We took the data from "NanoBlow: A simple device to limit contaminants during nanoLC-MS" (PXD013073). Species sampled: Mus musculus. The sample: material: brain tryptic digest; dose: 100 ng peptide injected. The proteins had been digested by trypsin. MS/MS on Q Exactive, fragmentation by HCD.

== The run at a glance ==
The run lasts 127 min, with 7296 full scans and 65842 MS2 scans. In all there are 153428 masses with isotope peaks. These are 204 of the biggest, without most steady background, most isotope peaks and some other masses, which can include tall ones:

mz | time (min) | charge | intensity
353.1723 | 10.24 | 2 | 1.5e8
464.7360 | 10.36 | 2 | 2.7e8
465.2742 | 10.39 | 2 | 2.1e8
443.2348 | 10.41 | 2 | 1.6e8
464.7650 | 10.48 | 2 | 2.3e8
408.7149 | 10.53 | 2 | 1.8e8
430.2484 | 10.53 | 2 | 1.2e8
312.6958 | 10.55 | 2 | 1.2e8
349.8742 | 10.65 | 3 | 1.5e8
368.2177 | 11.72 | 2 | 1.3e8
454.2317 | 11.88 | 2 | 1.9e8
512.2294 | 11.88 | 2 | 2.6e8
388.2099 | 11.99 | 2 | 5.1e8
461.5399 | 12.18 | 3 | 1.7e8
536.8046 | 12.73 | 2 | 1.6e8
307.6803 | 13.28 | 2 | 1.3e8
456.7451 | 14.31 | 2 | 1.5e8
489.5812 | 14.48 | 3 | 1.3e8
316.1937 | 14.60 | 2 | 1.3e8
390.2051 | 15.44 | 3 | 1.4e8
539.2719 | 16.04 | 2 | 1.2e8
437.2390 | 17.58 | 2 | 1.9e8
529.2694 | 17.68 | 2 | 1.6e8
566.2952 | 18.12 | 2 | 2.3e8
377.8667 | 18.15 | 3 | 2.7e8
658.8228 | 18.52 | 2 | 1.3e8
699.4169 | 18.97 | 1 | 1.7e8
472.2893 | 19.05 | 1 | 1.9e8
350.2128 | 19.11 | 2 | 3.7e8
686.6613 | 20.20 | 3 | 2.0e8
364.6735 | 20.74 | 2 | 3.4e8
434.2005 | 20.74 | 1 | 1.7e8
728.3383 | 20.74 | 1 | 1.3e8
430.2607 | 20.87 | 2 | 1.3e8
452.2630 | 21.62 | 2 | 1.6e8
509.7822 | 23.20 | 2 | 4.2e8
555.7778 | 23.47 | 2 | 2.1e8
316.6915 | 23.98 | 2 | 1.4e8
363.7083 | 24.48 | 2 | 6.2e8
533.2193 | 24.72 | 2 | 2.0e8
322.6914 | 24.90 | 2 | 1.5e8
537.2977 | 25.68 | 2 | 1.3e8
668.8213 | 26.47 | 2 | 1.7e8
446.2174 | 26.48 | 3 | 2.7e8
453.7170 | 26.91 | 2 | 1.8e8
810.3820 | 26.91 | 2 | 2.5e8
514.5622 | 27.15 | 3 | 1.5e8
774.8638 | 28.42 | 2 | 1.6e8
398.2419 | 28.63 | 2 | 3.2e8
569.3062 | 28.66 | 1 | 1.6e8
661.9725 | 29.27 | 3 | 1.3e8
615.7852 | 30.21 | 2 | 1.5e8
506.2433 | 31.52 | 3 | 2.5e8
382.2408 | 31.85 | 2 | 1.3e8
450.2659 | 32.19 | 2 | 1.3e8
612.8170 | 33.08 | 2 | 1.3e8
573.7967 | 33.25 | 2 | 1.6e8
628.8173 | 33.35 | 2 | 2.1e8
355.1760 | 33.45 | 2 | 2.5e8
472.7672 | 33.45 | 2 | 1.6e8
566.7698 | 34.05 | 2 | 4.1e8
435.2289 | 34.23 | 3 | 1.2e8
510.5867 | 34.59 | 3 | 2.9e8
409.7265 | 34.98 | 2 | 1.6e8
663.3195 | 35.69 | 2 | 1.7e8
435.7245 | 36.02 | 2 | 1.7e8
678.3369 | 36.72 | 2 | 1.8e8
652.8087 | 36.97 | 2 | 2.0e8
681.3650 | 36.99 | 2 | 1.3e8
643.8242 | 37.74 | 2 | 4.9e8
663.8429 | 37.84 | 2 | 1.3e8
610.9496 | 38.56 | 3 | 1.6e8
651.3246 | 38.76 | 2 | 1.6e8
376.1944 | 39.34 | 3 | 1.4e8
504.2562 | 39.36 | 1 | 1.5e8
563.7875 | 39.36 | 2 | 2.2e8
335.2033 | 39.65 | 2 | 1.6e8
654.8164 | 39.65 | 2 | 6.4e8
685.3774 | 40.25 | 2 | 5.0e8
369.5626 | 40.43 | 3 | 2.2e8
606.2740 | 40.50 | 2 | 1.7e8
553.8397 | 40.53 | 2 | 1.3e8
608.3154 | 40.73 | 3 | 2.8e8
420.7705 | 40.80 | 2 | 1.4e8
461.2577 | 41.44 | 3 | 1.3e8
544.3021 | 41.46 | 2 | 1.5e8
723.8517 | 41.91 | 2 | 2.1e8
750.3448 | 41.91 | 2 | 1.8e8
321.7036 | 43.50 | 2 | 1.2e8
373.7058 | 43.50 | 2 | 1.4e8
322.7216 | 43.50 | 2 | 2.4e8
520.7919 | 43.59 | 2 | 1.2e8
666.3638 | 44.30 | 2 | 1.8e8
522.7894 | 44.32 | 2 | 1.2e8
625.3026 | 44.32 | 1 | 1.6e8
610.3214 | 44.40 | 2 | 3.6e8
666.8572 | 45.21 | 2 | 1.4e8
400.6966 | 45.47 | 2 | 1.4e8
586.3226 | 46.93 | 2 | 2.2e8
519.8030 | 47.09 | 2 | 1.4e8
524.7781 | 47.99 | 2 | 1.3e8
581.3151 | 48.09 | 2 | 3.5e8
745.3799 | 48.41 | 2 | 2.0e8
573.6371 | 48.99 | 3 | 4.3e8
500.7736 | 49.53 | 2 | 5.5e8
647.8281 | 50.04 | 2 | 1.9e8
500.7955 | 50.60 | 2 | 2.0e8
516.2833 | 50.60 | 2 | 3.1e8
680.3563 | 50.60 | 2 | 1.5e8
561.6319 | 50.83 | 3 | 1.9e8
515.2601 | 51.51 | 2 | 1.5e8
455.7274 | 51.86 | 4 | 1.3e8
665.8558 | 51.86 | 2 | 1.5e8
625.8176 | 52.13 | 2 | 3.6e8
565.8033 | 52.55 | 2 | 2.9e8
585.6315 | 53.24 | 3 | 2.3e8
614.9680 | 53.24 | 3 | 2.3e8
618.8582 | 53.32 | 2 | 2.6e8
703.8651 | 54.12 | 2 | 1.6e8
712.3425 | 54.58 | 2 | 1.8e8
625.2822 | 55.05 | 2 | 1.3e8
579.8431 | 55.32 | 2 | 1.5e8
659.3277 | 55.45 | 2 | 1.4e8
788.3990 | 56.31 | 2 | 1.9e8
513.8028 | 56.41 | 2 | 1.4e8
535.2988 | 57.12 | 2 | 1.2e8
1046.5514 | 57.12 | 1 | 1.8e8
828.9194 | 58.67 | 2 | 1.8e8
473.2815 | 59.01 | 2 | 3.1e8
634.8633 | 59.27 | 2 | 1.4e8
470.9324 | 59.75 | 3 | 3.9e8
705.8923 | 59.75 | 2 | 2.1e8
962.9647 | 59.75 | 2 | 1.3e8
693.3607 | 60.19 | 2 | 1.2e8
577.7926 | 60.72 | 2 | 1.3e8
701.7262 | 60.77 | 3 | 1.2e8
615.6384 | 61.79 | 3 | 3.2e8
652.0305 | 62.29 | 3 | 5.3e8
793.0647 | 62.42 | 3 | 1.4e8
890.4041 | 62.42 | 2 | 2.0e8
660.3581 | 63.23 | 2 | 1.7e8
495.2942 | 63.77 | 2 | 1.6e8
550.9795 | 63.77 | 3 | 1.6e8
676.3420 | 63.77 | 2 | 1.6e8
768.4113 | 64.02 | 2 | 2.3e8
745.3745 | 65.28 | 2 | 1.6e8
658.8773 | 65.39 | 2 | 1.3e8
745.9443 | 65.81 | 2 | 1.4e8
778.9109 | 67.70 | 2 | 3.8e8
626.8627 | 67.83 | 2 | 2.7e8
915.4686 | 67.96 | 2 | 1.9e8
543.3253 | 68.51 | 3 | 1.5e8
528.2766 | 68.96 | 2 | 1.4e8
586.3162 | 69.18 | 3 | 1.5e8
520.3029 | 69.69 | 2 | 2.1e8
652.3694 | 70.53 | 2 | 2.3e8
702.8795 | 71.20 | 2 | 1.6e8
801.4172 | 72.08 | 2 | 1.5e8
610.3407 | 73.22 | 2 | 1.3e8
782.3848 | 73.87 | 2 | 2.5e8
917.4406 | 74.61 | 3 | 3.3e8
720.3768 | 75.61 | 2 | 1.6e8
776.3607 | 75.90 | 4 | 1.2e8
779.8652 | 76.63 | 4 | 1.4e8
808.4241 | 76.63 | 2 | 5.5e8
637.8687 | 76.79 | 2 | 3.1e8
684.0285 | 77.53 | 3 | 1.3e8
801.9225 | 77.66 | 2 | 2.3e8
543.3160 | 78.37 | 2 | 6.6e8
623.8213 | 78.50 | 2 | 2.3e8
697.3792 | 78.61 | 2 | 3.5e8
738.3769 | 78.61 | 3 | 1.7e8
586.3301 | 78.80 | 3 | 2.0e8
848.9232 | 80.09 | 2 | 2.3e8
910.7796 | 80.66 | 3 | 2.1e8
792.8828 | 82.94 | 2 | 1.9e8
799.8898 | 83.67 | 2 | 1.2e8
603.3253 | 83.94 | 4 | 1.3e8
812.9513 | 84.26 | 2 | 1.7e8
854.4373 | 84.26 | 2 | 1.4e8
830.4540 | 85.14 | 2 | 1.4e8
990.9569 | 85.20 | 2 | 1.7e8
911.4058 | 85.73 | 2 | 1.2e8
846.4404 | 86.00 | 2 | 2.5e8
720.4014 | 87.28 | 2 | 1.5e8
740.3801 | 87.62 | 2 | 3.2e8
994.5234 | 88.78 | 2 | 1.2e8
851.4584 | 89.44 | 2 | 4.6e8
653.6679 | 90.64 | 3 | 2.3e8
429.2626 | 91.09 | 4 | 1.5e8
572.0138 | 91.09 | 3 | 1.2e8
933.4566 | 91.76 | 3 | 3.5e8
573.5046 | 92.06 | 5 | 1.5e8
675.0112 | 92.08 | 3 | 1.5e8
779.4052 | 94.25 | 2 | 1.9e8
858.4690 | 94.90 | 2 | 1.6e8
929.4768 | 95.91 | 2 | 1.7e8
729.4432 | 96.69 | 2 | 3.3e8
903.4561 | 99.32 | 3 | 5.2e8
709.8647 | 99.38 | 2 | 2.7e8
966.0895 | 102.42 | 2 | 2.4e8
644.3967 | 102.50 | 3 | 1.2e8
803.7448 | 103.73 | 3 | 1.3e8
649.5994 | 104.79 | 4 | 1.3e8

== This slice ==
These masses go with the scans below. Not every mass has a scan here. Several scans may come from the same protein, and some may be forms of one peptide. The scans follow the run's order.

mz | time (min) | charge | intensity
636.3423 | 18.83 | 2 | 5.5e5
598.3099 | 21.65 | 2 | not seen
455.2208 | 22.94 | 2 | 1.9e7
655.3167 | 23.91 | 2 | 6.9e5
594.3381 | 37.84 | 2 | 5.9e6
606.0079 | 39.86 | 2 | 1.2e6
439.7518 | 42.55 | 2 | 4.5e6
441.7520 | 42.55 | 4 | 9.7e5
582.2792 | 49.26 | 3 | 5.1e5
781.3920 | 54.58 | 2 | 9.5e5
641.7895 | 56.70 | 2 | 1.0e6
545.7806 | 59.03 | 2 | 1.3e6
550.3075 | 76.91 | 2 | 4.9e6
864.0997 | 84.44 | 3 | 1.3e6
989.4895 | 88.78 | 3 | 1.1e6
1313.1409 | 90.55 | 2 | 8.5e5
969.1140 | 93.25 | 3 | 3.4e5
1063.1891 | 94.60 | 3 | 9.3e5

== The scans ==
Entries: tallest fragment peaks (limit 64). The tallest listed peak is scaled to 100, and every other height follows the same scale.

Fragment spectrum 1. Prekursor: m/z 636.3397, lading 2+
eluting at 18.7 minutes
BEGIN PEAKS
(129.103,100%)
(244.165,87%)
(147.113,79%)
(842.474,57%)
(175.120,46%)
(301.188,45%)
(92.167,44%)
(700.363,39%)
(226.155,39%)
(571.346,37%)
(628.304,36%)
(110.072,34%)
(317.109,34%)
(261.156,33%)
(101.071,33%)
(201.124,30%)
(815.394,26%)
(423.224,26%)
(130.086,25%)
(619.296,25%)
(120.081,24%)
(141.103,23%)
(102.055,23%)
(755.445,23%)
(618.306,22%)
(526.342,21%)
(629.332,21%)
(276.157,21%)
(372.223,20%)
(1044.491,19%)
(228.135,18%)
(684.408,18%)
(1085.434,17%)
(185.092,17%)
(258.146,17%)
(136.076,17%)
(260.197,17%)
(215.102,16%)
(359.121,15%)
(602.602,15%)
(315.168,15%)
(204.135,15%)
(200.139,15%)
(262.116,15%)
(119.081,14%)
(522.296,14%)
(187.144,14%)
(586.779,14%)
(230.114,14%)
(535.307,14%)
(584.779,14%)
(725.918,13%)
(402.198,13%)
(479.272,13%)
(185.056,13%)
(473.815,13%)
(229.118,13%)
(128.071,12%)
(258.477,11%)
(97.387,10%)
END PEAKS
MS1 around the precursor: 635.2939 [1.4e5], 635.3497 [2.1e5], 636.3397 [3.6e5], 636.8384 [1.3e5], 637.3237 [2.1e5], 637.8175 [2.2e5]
Match: DSNLSAASPKPGK
Certainty: secure, 99%
From: Anillin (Anln, Q8K298)
Explained peaks:
129.103  y(1)-H2O
130.086  y(1)-NH3
147.113  y(1)
185.056  b(2)-H2O
204.135  y(2)
230.114  SAA internal
301.188  y(3)
315.168  SNL internal
317.109  b(3)
402.198  SNLS internal
526.342  y(5)
535.307  y(11)(2+)
684.408  y(7)
755.445  y(8)
842.474  y(9)

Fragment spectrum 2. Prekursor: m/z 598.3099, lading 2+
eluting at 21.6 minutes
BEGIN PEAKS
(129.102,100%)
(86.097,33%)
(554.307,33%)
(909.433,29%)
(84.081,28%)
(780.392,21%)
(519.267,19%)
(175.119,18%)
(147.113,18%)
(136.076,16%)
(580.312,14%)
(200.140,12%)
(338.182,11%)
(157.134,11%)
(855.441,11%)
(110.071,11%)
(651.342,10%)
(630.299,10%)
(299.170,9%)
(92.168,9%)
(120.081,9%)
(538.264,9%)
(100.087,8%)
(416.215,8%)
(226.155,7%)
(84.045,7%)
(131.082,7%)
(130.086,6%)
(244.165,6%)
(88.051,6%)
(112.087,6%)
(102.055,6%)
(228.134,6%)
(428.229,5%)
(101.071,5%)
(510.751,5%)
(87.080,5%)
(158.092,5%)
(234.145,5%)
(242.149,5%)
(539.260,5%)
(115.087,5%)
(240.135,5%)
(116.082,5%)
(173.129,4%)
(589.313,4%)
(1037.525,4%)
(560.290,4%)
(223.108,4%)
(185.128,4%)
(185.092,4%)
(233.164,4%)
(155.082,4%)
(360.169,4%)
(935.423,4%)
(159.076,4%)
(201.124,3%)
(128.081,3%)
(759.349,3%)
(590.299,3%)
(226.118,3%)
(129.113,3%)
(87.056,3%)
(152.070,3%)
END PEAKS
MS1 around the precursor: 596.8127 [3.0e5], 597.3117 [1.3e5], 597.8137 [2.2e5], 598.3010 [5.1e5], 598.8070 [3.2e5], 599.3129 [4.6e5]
Match: SAKEEIAEYR
Certainty: probable, 90%
From: Neurofilament medium polypeptide (Nefm, P08553)
Explained peaks:
84.045  immonium E-H2O
84.081  immonium K-NH3
86.097  immonium L/I
102.055  immonium E
112.087  immonium R-NH3
129.113  immonium R
131.082  a(2)
136.076  immonium Y
158.092  y(1)-NH3
159.076  b(2)
175.119  y(1)
338.182  y(2)
416.215  b(4)
510.751  y(8)-NH3(2+)
519.267  y(8)(2+)
538.264  y(4)
651.342  y(5)
780.392  y(6)
909.433  y(7)
1037.525  y(8)

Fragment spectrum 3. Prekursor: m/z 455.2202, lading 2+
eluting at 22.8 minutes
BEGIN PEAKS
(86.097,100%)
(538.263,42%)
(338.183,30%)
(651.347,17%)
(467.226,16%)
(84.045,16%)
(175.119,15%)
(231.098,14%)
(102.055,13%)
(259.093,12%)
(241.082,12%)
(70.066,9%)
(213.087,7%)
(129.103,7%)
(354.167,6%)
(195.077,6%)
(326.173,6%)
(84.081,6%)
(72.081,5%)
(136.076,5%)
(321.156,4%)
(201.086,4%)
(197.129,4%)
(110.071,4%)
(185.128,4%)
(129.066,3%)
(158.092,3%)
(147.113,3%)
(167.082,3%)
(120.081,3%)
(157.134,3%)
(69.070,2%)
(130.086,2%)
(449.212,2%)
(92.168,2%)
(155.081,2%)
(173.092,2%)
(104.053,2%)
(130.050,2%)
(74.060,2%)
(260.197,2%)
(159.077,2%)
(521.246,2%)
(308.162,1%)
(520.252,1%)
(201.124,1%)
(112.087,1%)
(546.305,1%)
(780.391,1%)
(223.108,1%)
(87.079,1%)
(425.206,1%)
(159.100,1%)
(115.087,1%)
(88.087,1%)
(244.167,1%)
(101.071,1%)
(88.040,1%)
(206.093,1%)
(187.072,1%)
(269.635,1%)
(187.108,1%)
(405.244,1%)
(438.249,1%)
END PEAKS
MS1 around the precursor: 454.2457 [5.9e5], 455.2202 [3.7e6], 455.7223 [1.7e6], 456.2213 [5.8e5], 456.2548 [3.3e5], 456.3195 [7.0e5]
Relative to scan 2, this peptide measures about 286.18 Da lighter. Recurring here: that scan's y(1), y(2), y(4), y(5) and y(6).
Match: EEIAEYR
Certainty: secure, 99%
From: Neurofilament medium polypeptide (Nefm, P08553)
Explained peaks:
84.045  immonium E-H2O
86.097  immonium L/I
102.055  a(1)
112.087  immonium R-NH3
136.076  immonium Y
157.134  IA-CO internal
158.092  y(1)-NH3
173.092  AE-CO internal
175.119  y(1)
185.128  IA internal
201.086  AE internal
231.098  a(2)
241.082  b(2)-H2O
259.093  b(2)
269.635  y(4)(2+)
321.156  y(2)-NH3
326.173  y(5)(2+)
338.183  y(2)
354.167  b(3)-H2O
425.206  b(4)-H2O
449.212  y(3)-H2O
467.226  y(3)
520.252  y(4)-H2O
538.263  y(4)
651.347  y(5)
780.391  y(6)

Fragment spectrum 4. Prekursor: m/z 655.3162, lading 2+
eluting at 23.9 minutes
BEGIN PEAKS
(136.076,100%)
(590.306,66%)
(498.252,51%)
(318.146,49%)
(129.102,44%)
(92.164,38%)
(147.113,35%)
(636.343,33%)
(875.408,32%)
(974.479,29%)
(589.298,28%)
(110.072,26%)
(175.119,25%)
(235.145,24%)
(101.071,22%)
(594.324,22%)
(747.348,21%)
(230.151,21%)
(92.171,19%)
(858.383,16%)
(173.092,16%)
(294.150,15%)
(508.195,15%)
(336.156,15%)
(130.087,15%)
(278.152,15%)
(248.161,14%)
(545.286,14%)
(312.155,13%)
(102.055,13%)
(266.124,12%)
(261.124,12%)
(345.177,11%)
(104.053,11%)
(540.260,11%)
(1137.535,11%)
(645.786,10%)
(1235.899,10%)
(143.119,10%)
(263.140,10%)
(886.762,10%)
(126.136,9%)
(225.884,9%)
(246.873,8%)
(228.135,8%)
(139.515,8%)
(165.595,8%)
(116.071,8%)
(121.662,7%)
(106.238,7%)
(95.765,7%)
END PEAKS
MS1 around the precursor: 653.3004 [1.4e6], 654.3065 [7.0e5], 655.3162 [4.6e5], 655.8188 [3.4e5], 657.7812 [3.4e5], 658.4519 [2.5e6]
Match: ATYVQDSPAETK
Certainty: secure, 99%
From: Gamma-aminobutyric acid receptor subunit alpha-3 (Gabra3, P26049)
Explained peaks:
101.071  immonium Q
102.055  immonium E
129.102  y(1)-H2O
130.087  y(1)-NH3
136.076  immonium Y
147.113  y(1)
173.092  b(2)
230.151  y(2)-H2O
248.161  y(2)
318.146  b(3)-H2O
336.156  b(3)
545.286  y(5)
747.348  y(7)
858.383  y(8)-NH3
875.408  y(8)
974.479  y(9)
1137.535  y(10)

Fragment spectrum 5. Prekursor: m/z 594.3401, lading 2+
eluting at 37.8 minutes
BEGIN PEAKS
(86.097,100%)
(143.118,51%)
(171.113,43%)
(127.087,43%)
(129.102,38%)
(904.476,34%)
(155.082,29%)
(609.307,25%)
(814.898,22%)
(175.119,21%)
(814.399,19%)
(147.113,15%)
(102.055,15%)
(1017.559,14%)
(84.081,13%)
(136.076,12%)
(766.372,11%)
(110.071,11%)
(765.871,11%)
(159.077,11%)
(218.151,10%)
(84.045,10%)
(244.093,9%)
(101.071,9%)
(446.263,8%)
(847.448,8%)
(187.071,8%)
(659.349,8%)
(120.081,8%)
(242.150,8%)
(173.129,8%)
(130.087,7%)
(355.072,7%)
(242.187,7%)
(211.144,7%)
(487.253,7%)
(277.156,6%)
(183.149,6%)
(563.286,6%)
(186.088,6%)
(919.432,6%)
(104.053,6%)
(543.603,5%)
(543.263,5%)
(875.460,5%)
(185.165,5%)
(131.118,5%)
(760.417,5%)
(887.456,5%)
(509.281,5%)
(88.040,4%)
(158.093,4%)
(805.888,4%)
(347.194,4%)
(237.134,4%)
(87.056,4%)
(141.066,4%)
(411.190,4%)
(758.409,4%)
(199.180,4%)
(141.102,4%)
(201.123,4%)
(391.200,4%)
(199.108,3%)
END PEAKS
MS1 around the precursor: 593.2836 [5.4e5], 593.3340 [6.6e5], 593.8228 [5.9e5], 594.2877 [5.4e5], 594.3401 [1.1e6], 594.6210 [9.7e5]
Match: AVIGSNTVVEAK
Certainty: secure, 99%
From: Septin-5 (Septin5, Q9Z2Q6)
Explained peaks:
84.045  immonium E-H2O
84.081  immonium K-NH3
86.097  immonium L/I
87.056  immonium N
102.055  immonium E
129.102  y(1)-H2O
130.087  y(1)-NH3
143.118  a(2)
147.113  y(1)
171.113  b(2)
201.123  y(2)-NH3
218.151  y(2)
347.194  y(3)
446.263  y(4)
509.281  y(10)(2+)
760.417  y(7)
847.448  y(8)
887.456  y(9)-NH3
904.476  y(9)
1017.559  y(10)

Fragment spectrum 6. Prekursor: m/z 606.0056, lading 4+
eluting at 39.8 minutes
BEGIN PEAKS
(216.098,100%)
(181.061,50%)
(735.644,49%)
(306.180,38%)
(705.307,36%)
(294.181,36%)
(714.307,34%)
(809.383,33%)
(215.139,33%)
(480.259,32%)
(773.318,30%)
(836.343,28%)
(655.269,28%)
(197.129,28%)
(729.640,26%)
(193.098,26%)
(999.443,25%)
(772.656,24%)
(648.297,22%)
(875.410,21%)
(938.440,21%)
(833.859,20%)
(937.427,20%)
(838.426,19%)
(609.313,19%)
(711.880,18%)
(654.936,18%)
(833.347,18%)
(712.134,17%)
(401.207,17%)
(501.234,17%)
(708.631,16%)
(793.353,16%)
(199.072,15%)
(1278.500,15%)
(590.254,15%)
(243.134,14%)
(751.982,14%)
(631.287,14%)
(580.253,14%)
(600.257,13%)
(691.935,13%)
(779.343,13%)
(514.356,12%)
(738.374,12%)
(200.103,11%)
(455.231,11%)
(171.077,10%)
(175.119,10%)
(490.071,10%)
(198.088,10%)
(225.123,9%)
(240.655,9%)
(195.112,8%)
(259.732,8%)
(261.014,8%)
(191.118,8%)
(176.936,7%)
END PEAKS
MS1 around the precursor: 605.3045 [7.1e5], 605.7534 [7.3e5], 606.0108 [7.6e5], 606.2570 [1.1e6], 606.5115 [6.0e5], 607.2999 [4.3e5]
Match: SQLEC[+57.0215]HSDQNM[+15.9949]HQ[+0.9840]AEEWFK
Certainty: uncertain, 40%
Lower-ranked matches: SQLEC[+57.0215]HSDQNM[+15.9949]HQAEEWFK at M+1 (outside chance, 20%); SQLEC[+57.0215]HSDQN[+0.9840]M[+15.9949]HQAEEWFK (outside chance, 15%); SQLEC[+57.0215]HSDQ[+0.9840]NM[+15.9949]HQAEEWFK (outside chance, 5%); none of these (outside chance, 20%)
From: Neurofilament medium polypeptide (Nefm, P08553)
Explained peaks for the leading candidate:
198.088  b(2)-H2O
199.072  b(2)-NH3
216.098  b(2)
294.181  y(2)
480.259  y(3)
600.257  b(5)-H2O
609.313  y(4)
655.269  y(15)(3+)
809.383  y(6)
833.859  y(13)(2+)
938.440  y(7)

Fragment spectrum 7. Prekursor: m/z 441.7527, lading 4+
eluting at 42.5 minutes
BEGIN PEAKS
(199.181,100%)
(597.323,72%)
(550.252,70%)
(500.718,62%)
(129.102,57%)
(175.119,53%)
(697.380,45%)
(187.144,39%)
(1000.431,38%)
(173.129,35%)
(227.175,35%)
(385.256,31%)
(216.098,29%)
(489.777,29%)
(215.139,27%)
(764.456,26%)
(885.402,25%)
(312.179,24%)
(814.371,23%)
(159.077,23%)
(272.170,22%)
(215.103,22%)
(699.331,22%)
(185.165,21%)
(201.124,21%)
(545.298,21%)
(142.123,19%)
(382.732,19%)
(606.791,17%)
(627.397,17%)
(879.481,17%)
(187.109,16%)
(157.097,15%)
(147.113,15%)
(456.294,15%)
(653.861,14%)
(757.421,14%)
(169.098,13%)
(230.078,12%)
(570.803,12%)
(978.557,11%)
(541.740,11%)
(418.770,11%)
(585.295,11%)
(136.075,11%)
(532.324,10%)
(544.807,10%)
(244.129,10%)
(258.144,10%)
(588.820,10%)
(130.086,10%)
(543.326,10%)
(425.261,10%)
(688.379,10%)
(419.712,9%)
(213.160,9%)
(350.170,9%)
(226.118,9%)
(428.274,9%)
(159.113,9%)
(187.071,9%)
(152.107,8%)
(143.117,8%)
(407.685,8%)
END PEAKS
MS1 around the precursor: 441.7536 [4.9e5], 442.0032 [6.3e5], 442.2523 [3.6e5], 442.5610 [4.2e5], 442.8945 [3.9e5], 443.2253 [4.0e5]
Match: LTGVSISQVN[+0.9840]HNKPLR
Certainty: secure, 99%
From: Flotillin-1 (Flot1, O08917)
Explained peaks:
175.119  y(1)
187.144  a(2)
215.139  b(2)
226.118  GVS-H2O internal
244.129  GVS internal
258.144  TGV internal
382.732  y(6)(2+)
385.256  y(3)
489.777  y(8)(2+)
545.298  y(9)-NH3(2+)
588.820  y(10)-NH3(2+)
597.323  y(10)(2+)
627.397  y(5)
653.861  y(11)(2+)
688.379  y(12)-H2O(2+)
697.380  y(12)(2+)
764.456  y(6)
879.481  y(7)
978.557  y(8)

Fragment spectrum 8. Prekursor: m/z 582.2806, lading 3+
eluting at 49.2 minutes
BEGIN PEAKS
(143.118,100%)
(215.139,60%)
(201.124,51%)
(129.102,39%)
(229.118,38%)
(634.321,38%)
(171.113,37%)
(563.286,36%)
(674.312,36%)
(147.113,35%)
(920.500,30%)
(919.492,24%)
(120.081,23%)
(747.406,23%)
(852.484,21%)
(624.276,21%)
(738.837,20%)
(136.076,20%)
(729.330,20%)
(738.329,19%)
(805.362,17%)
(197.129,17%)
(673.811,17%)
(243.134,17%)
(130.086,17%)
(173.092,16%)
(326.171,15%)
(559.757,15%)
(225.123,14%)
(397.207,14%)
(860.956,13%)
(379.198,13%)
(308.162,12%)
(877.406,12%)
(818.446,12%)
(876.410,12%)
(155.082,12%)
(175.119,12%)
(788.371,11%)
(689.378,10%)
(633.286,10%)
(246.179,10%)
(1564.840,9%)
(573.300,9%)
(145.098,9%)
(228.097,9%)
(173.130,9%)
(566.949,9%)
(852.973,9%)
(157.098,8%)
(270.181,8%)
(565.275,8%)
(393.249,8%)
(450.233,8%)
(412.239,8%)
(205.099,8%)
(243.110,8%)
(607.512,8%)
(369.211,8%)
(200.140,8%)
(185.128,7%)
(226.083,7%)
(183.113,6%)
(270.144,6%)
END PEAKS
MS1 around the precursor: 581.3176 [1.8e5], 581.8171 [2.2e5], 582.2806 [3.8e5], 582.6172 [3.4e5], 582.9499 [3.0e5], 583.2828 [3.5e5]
Match: GIVEVENQAHC[+57.0215]DFVK
Certainty: secure, 99%
From: Septin-5 (Septin5, Q9Z2Q6)
Explained peaks:
120.081  immonium F
129.102  y(1)-H2O
130.086  y(1)-NH3
143.118  a(2)
147.113  y(1)
171.113  b(2)
197.129  y(3)(2+)
246.179  y(2)
270.181  b(3)
393.249  y(3)
559.757  y(9)(2+)
624.276  y(10)(2+)
673.811  y(11)(2+)
729.330  y(12)-H2O(2+)
738.329  y(12)(2+)
738.837  y(12)(2+) isotope
805.362  y(6)
876.410  y(7)
877.406  y(7) isotope

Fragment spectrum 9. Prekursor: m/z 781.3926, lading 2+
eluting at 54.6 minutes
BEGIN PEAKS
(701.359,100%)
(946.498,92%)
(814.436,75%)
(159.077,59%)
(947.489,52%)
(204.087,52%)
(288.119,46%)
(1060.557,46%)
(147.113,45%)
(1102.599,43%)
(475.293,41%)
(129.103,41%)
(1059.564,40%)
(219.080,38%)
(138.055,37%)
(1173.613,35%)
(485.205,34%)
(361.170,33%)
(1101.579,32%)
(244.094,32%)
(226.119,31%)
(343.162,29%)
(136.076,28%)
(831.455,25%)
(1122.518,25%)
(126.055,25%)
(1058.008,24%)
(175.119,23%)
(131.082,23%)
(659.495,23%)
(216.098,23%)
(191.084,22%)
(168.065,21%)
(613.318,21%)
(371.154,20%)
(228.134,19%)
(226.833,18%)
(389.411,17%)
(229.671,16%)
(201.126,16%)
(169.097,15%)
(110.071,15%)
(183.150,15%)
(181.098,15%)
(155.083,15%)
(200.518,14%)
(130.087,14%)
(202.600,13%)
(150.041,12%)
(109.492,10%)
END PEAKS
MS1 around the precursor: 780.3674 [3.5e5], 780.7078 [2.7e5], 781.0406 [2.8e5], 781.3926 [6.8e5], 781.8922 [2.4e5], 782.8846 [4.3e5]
Match: SAETNIDQDITNLK
Certainty: secure, 99%
From: Dystonin (Dst, Q91ZU6)
Explained peaks:
129.103  y(1)-H2O
130.087  y(1)-NH3
131.082  a(2)
147.113  y(1)
159.077  b(2)
288.119  b(3)
343.162  NID internal
371.154  b(4)-H2O
475.293  y(4)
485.205  b(5)-H2O
814.436  y(7)-NH3
831.455  y(7)
946.498  y(8)
1059.564  y(9)
1173.613  y(10)

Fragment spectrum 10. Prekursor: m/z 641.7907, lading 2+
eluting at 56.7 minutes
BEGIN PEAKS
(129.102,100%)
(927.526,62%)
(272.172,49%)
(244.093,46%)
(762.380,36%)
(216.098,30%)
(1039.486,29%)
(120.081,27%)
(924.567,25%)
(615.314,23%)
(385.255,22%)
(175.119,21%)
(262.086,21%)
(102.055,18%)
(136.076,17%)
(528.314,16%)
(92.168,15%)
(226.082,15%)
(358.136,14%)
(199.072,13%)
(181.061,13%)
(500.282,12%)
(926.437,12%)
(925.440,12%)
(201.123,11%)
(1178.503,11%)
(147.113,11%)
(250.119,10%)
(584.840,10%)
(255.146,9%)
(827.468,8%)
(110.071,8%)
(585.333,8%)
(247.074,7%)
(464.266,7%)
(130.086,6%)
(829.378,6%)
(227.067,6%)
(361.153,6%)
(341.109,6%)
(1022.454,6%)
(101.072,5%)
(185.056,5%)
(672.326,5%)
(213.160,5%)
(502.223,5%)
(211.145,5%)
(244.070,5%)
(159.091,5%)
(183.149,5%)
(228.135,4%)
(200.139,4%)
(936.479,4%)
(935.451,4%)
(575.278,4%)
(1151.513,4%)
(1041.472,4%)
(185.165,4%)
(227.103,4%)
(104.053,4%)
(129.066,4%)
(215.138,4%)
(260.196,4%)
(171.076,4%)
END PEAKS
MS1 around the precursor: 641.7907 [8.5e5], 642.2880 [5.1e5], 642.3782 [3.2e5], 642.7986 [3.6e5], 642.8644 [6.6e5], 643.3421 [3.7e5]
Match: NENYFDDIPR
Certainty: secure, 99%
From: Ankyrin repeat and sterile alpha motif domain-containing protein 1B (Anks1b, Q8BIZ1)
Explained peaks:
102.055  immonium E
120.081  immonium F
136.076  immonium Y
175.119  y(1)
183.149  IP-CO internal
211.145  IP internal
216.098  a(2)
226.082  b(2)-H2O
227.067  b(2)-NH3
244.093  b(2)
255.146  y(2)-NH3
272.172  y(2)
341.109  b(3)-NH3
358.136  b(3)
385.255  y(3)
500.282  y(4)
615.314  y(5)
762.380  y(6)
925.440  y(7)
926.437  y(7) isotope
1022.454  y(8)-NH3
1039.486  y(8)
1151.513  y(9)-NH3

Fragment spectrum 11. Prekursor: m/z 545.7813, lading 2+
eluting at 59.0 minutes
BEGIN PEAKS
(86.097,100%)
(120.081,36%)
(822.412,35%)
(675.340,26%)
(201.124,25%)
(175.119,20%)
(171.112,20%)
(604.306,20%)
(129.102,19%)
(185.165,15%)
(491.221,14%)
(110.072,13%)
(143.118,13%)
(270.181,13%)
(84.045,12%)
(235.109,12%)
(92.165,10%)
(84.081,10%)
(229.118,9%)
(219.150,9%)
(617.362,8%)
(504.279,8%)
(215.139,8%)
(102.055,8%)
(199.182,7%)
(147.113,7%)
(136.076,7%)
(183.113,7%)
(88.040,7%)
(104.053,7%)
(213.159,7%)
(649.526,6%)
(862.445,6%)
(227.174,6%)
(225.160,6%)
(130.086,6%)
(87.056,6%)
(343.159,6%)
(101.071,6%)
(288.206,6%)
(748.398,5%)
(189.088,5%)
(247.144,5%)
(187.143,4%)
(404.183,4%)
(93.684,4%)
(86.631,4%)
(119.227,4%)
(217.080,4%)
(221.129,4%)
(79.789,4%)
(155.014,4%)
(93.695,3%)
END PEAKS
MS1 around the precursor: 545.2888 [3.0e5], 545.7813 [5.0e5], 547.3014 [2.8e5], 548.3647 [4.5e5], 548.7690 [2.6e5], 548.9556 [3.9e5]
Match: LDNMLSELR
Certainty: secure, 99%
From: Dystonin (Dst, Q91ZU6)
Explained peaks:
84.045  immonium E-H2O
86.097  immonium L/I
87.056  immonium N
88.040  immonium D
102.055  immonium E
104.053  immonium M
175.119  y(1)
201.124  a(2)
229.118  b(2)
288.206  y(2)
343.159  b(3)
504.279  y(4)
617.362  y(5)
748.398  y(6)
862.445  y(7)
Probably co-isolated: GLVFAISNDR, charge 2, m/z 546.29; its peaks: b(2) 171.112, b(3) 270.181, y(4) 491.221, y(5) 604.306, y(6) 675.340, y(7) 822.412

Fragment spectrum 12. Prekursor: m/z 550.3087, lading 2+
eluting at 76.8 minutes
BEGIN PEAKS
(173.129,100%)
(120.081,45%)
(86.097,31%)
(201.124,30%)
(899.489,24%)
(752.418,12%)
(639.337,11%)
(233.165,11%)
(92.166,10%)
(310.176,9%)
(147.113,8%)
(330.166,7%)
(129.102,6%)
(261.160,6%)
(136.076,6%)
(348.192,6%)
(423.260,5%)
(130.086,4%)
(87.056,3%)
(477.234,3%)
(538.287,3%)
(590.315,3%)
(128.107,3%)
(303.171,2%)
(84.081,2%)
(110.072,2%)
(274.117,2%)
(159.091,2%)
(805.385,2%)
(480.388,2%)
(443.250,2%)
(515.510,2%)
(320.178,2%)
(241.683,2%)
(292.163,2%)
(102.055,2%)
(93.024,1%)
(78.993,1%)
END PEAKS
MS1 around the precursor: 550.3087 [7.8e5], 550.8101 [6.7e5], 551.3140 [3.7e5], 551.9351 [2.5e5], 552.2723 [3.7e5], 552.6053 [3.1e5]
Match: SLFLTDLYK
Certainty: secure, 99%
From: Septin-5 (Septin5, Q9Z2Q6)
Explained peaks:
84.081  immonium K-NH3
86.097  immonium L/I
120.081  immonium F
129.102  y(1)-H2O
130.086  y(1)-NH3
136.076  immonium Y
147.113  y(1)
173.129  a(2)
201.124  b(2)
233.165  LF-CO internal
261.160  LF internal
310.176  y(2)
330.166  LTD internal
348.192  b(3)
423.260  y(3)
443.250  LTDL internal
477.234  FLTD internal
538.287  y(4)
639.337  y(5)
752.418  y(6)
899.489  y(7)

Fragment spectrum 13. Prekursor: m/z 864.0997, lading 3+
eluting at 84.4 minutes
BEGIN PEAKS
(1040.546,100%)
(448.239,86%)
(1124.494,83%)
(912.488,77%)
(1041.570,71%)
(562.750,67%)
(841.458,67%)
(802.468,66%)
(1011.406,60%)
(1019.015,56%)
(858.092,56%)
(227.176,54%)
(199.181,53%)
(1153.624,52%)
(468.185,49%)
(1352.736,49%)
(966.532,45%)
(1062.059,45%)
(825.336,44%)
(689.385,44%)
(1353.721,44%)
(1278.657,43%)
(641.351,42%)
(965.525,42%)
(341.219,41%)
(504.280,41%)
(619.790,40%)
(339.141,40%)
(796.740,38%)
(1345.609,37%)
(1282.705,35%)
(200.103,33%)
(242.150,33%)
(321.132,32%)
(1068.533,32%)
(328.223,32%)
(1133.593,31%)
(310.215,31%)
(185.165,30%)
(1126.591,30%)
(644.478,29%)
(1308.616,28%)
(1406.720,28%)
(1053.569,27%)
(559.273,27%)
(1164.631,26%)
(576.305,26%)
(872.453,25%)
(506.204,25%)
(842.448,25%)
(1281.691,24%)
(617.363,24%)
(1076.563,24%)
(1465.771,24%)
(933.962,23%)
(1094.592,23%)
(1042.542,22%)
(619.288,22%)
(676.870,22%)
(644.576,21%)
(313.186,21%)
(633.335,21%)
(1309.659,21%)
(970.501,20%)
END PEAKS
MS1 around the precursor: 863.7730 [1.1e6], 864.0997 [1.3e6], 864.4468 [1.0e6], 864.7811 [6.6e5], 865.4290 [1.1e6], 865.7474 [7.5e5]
Match: SNHEEEVADLLAQIQASHITVER at M+1
Certainty: probable, 85%
Lower-ranked matches: none of these (outside chance, 15%)
From: Neurofilament medium polypeptide (Nefm, P08553)
Explained peaks:
199.181  LL-CO internal
200.103  AQ internal
227.176  LL internal
242.150  QI internal
313.186  LAQ internal
321.132  b(3)-H2O
339.141  b(3)
448.239  y(8)-NH3(2+)
468.185  b(4)
504.280  y(4)
506.204  b(9)(2+)
562.750  b(10)(2+)
617.363  y(5)
619.288  b(11)(2+)
619.790  b(11)(2+) isotope
641.351  y(11)(2+)
676.870  y(12)(2+)
796.740  y(21)(3+)
825.336  b(7)
841.458  y(7)
858.092  precursor-NH3(3+)
912.488  y(8)
1011.406  b(9)
1040.546  y(9)
1124.494  b(10)
1153.624  y(10)
1281.691  y(11)
1282.705  y(11) isotope
1308.616  b(12)
1352.736  y(12)

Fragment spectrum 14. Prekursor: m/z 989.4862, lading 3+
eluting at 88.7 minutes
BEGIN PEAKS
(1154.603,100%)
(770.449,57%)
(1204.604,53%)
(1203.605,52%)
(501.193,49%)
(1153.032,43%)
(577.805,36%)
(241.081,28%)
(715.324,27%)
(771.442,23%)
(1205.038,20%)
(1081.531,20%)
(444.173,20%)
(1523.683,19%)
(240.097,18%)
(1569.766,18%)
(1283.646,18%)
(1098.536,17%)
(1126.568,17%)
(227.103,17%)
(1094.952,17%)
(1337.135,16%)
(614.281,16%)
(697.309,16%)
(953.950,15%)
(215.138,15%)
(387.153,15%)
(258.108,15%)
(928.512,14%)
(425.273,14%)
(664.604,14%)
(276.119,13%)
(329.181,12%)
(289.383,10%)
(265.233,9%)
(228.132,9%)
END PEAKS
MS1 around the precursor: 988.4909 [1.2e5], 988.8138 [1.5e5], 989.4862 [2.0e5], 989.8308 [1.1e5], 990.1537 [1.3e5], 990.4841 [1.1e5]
Match: [+42.0106]-SEQGGLTPTILEEGQTEPESAPENGILK
Certainty: probable, 90%
From: Isoform 2 of cAMP-regulated phosphoprotein 21 (Arpp21, Q9DCB4-2) (or a close relative)
Explained peaks:
215.138  LT internal
227.103  EP internal
240.097  EQ-H2O internal
241.081  b(2)-H2O
258.108  EQ internal
329.181  GGLT internal
387.153  b(3)
425.273  PTIL internal
444.173  b(4)
501.193  b(5)
577.805  y(11)(2+)
614.281  b(6)
697.309  b(7)-H2O
715.324  b(7)
928.512  y(9)
1126.568  y(21)(2+)
1154.603  y(11)
1283.646  y(12)
1569.766  y(15)

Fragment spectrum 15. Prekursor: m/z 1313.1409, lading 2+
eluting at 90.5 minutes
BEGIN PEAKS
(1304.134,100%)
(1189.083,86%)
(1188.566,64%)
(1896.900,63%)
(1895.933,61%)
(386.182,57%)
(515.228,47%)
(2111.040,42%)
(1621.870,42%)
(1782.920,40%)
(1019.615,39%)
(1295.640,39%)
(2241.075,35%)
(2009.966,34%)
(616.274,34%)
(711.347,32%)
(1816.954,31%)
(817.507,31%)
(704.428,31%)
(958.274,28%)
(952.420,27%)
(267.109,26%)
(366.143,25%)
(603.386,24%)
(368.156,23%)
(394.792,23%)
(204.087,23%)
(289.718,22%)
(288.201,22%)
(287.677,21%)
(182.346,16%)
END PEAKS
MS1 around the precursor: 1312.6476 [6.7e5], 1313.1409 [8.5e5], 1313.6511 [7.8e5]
Match: TFHETLN[+0.9840]C[+57.0215]C[+57.0215]GSNALTTLTTTILR
Certainty: favoured, 70%
Lower-ranked matches: TFHETLNC[+57.0215]C[+57.0215]GSNALTTLTTTILR at M+1 (outside chance, 20%); TFHETLNC[+57.0215]C[+57.0215]GSN[+0.9840]ALTTLTTTILR (outside chance, 5%)
From: CD81 antigen (Cd81, P35762)
Explained peaks for the leading candidate:
267.109  HE internal
288.201  y(2)
368.156  HET internal
386.182  b(3)
515.228  b(4)
603.386  y(5)
616.274  b(5)
704.428  y(6)
711.347  b(6)-H2O
817.507  y(7)
952.420  b(17)-H2O(2+)
1019.615  y(9)
1189.083  y(21)(2+)
1304.134  precursor-H2O(2+)
1621.870  y(15)
1896.900  y(17)
2009.966  y(18)
2111.040  y(19)

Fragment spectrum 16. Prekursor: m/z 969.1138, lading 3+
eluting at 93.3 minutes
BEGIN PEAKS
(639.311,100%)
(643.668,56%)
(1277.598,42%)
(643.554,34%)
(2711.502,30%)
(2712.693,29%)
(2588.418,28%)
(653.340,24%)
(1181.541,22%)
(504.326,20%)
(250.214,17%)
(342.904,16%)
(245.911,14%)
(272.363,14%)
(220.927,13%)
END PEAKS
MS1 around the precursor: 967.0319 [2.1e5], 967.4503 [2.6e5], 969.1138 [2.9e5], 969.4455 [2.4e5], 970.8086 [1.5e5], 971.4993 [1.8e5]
Match: KEM[+15.9949]GLC[+57.0215]WKEVAYLGN[+0.9840]EVSDEEC[+57.0215]LK at M+1
Certainty: outside chance, 30%
Lower-ranked matches: KEM[+15.9949]GLC[+57.0215]WKEVAYLGNEVSDEEC[+57.0215]LK at M+2 (outside chance, 25%); KEMGLC[+57.0215]W[+15.9949]KEVAYLGNEVSDEEC[+57.0215]LK at M+2 (outside chance, 5%); none of these (uncertain, 40%)
From: N-acylneuraminate cytidylyltransferase (Cmas, Q99KK2), if the peptide is right
Explained peaks for the leading candidate:
639.311  b(10)(2+)
1277.598  b(10)

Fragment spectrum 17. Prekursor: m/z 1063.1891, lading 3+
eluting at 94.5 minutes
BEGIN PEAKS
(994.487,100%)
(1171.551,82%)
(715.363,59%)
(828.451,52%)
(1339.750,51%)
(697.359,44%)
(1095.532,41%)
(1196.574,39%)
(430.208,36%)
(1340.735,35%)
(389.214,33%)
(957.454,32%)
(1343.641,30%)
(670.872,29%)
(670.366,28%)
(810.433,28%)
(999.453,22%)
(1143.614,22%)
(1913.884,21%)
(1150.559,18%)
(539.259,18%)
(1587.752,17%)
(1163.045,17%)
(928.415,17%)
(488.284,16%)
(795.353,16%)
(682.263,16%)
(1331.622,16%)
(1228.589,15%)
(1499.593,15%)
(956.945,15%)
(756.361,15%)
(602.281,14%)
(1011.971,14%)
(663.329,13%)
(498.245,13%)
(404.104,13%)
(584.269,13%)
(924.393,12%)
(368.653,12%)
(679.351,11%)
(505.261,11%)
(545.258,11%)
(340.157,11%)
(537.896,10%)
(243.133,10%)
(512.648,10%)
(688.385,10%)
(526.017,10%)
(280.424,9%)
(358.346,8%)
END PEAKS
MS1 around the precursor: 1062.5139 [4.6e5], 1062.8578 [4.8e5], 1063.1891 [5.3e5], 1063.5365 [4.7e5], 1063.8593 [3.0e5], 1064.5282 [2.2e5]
Match: EIPDPDGAELLC[+57.0215]C[+57.0215]TFQPVNNNLTVVGNAK at M+2
Certainty: probable, 85%
Lower-ranked matches: none of these (outside chance, 15%)
From: WD repeat-containing protein 13 (Wdr13, Q91V09)
Explained peaks:
243.133  b(2)
389.214  y(4)
488.284  y(5)
670.366  y(13)(2+)
670.872  y(13)(2+) isotope
688.385  y(7)
795.353  b(8)
924.393  b(9)
1143.614  y(11)
1150.559  b(11)
1339.750  y(13)

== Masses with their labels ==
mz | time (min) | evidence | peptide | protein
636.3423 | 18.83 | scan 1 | DSNLSAASPKPGK | Anln
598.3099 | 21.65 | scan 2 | SAKEEIAEYR | Nefm
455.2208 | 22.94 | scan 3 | EEIAEYR | Nefm
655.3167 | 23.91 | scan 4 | ATYVQDSPAETK | Gabra3
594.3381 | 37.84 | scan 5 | AVIGSNTVVEAK | Septin5
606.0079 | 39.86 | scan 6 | SQLEC[+57.0215]HSDQNM[+15.9949]HQ[+0.9840]AEEWFK (modification uncertain) | Nefm
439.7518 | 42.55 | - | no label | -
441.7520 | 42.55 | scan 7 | LTGVSISQVN[+0.9840]HNKPLR | Flot1
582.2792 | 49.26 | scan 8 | GIVEVENQAHC[+57.0215]DFVK | Septin5
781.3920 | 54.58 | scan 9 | SAETNIDQDITNLK | Dst
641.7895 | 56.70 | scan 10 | NENYFDDIPR | Anks1b
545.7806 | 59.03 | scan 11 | LDNMLSELR | Dst
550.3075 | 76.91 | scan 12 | SLFLTDLYK | Septin5
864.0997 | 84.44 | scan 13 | SNHEEEVADLLAQIQASHITVER at M+1 | Nefm
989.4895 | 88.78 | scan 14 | [+42.0106]-SEQGGLTPTILEEGQTEPESAPENGILK | Arpp21 (or a close relative)
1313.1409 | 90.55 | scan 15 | TFHETLN[+0.9840]C[+57.0215]C[+57.0215]GSNALTTLTTTILR (modification uncertain) | Cd81
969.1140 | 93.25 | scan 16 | KEM[+15.9949]GLC[+57.0215]WKEVAYLGN[+0.9840]EVSDEEC[+57.0215]LK at M+1 (only a guess) | Cmas, if the peptide is right
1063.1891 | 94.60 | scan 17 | EIPDPDGAELLC[+57.0215]C[+57.0215]TFQPVNNNLTVVGNAK at M+2 | Wdr13

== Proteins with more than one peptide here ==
- Scans 2, 3, 6 and 13: 4 peptides of Neurofilament medium polypeptide (Nefm, P08553). These scans cover residues 234-256, 273-291 and 310-319 of its 848 residues.
- Scans 5, 8 and 12: 3 peptides of Septin-5 (Septin5, Q9Z2Q6). These scans cover residues 63-71, 245-256 and 268-282 of its 369 residues.
- Scans 9 and 11: 2 peptides of Dystonin (Dst, Q91ZU6). These scans cover residues 6382-6395 and 6606-6614 of its 7393 residues.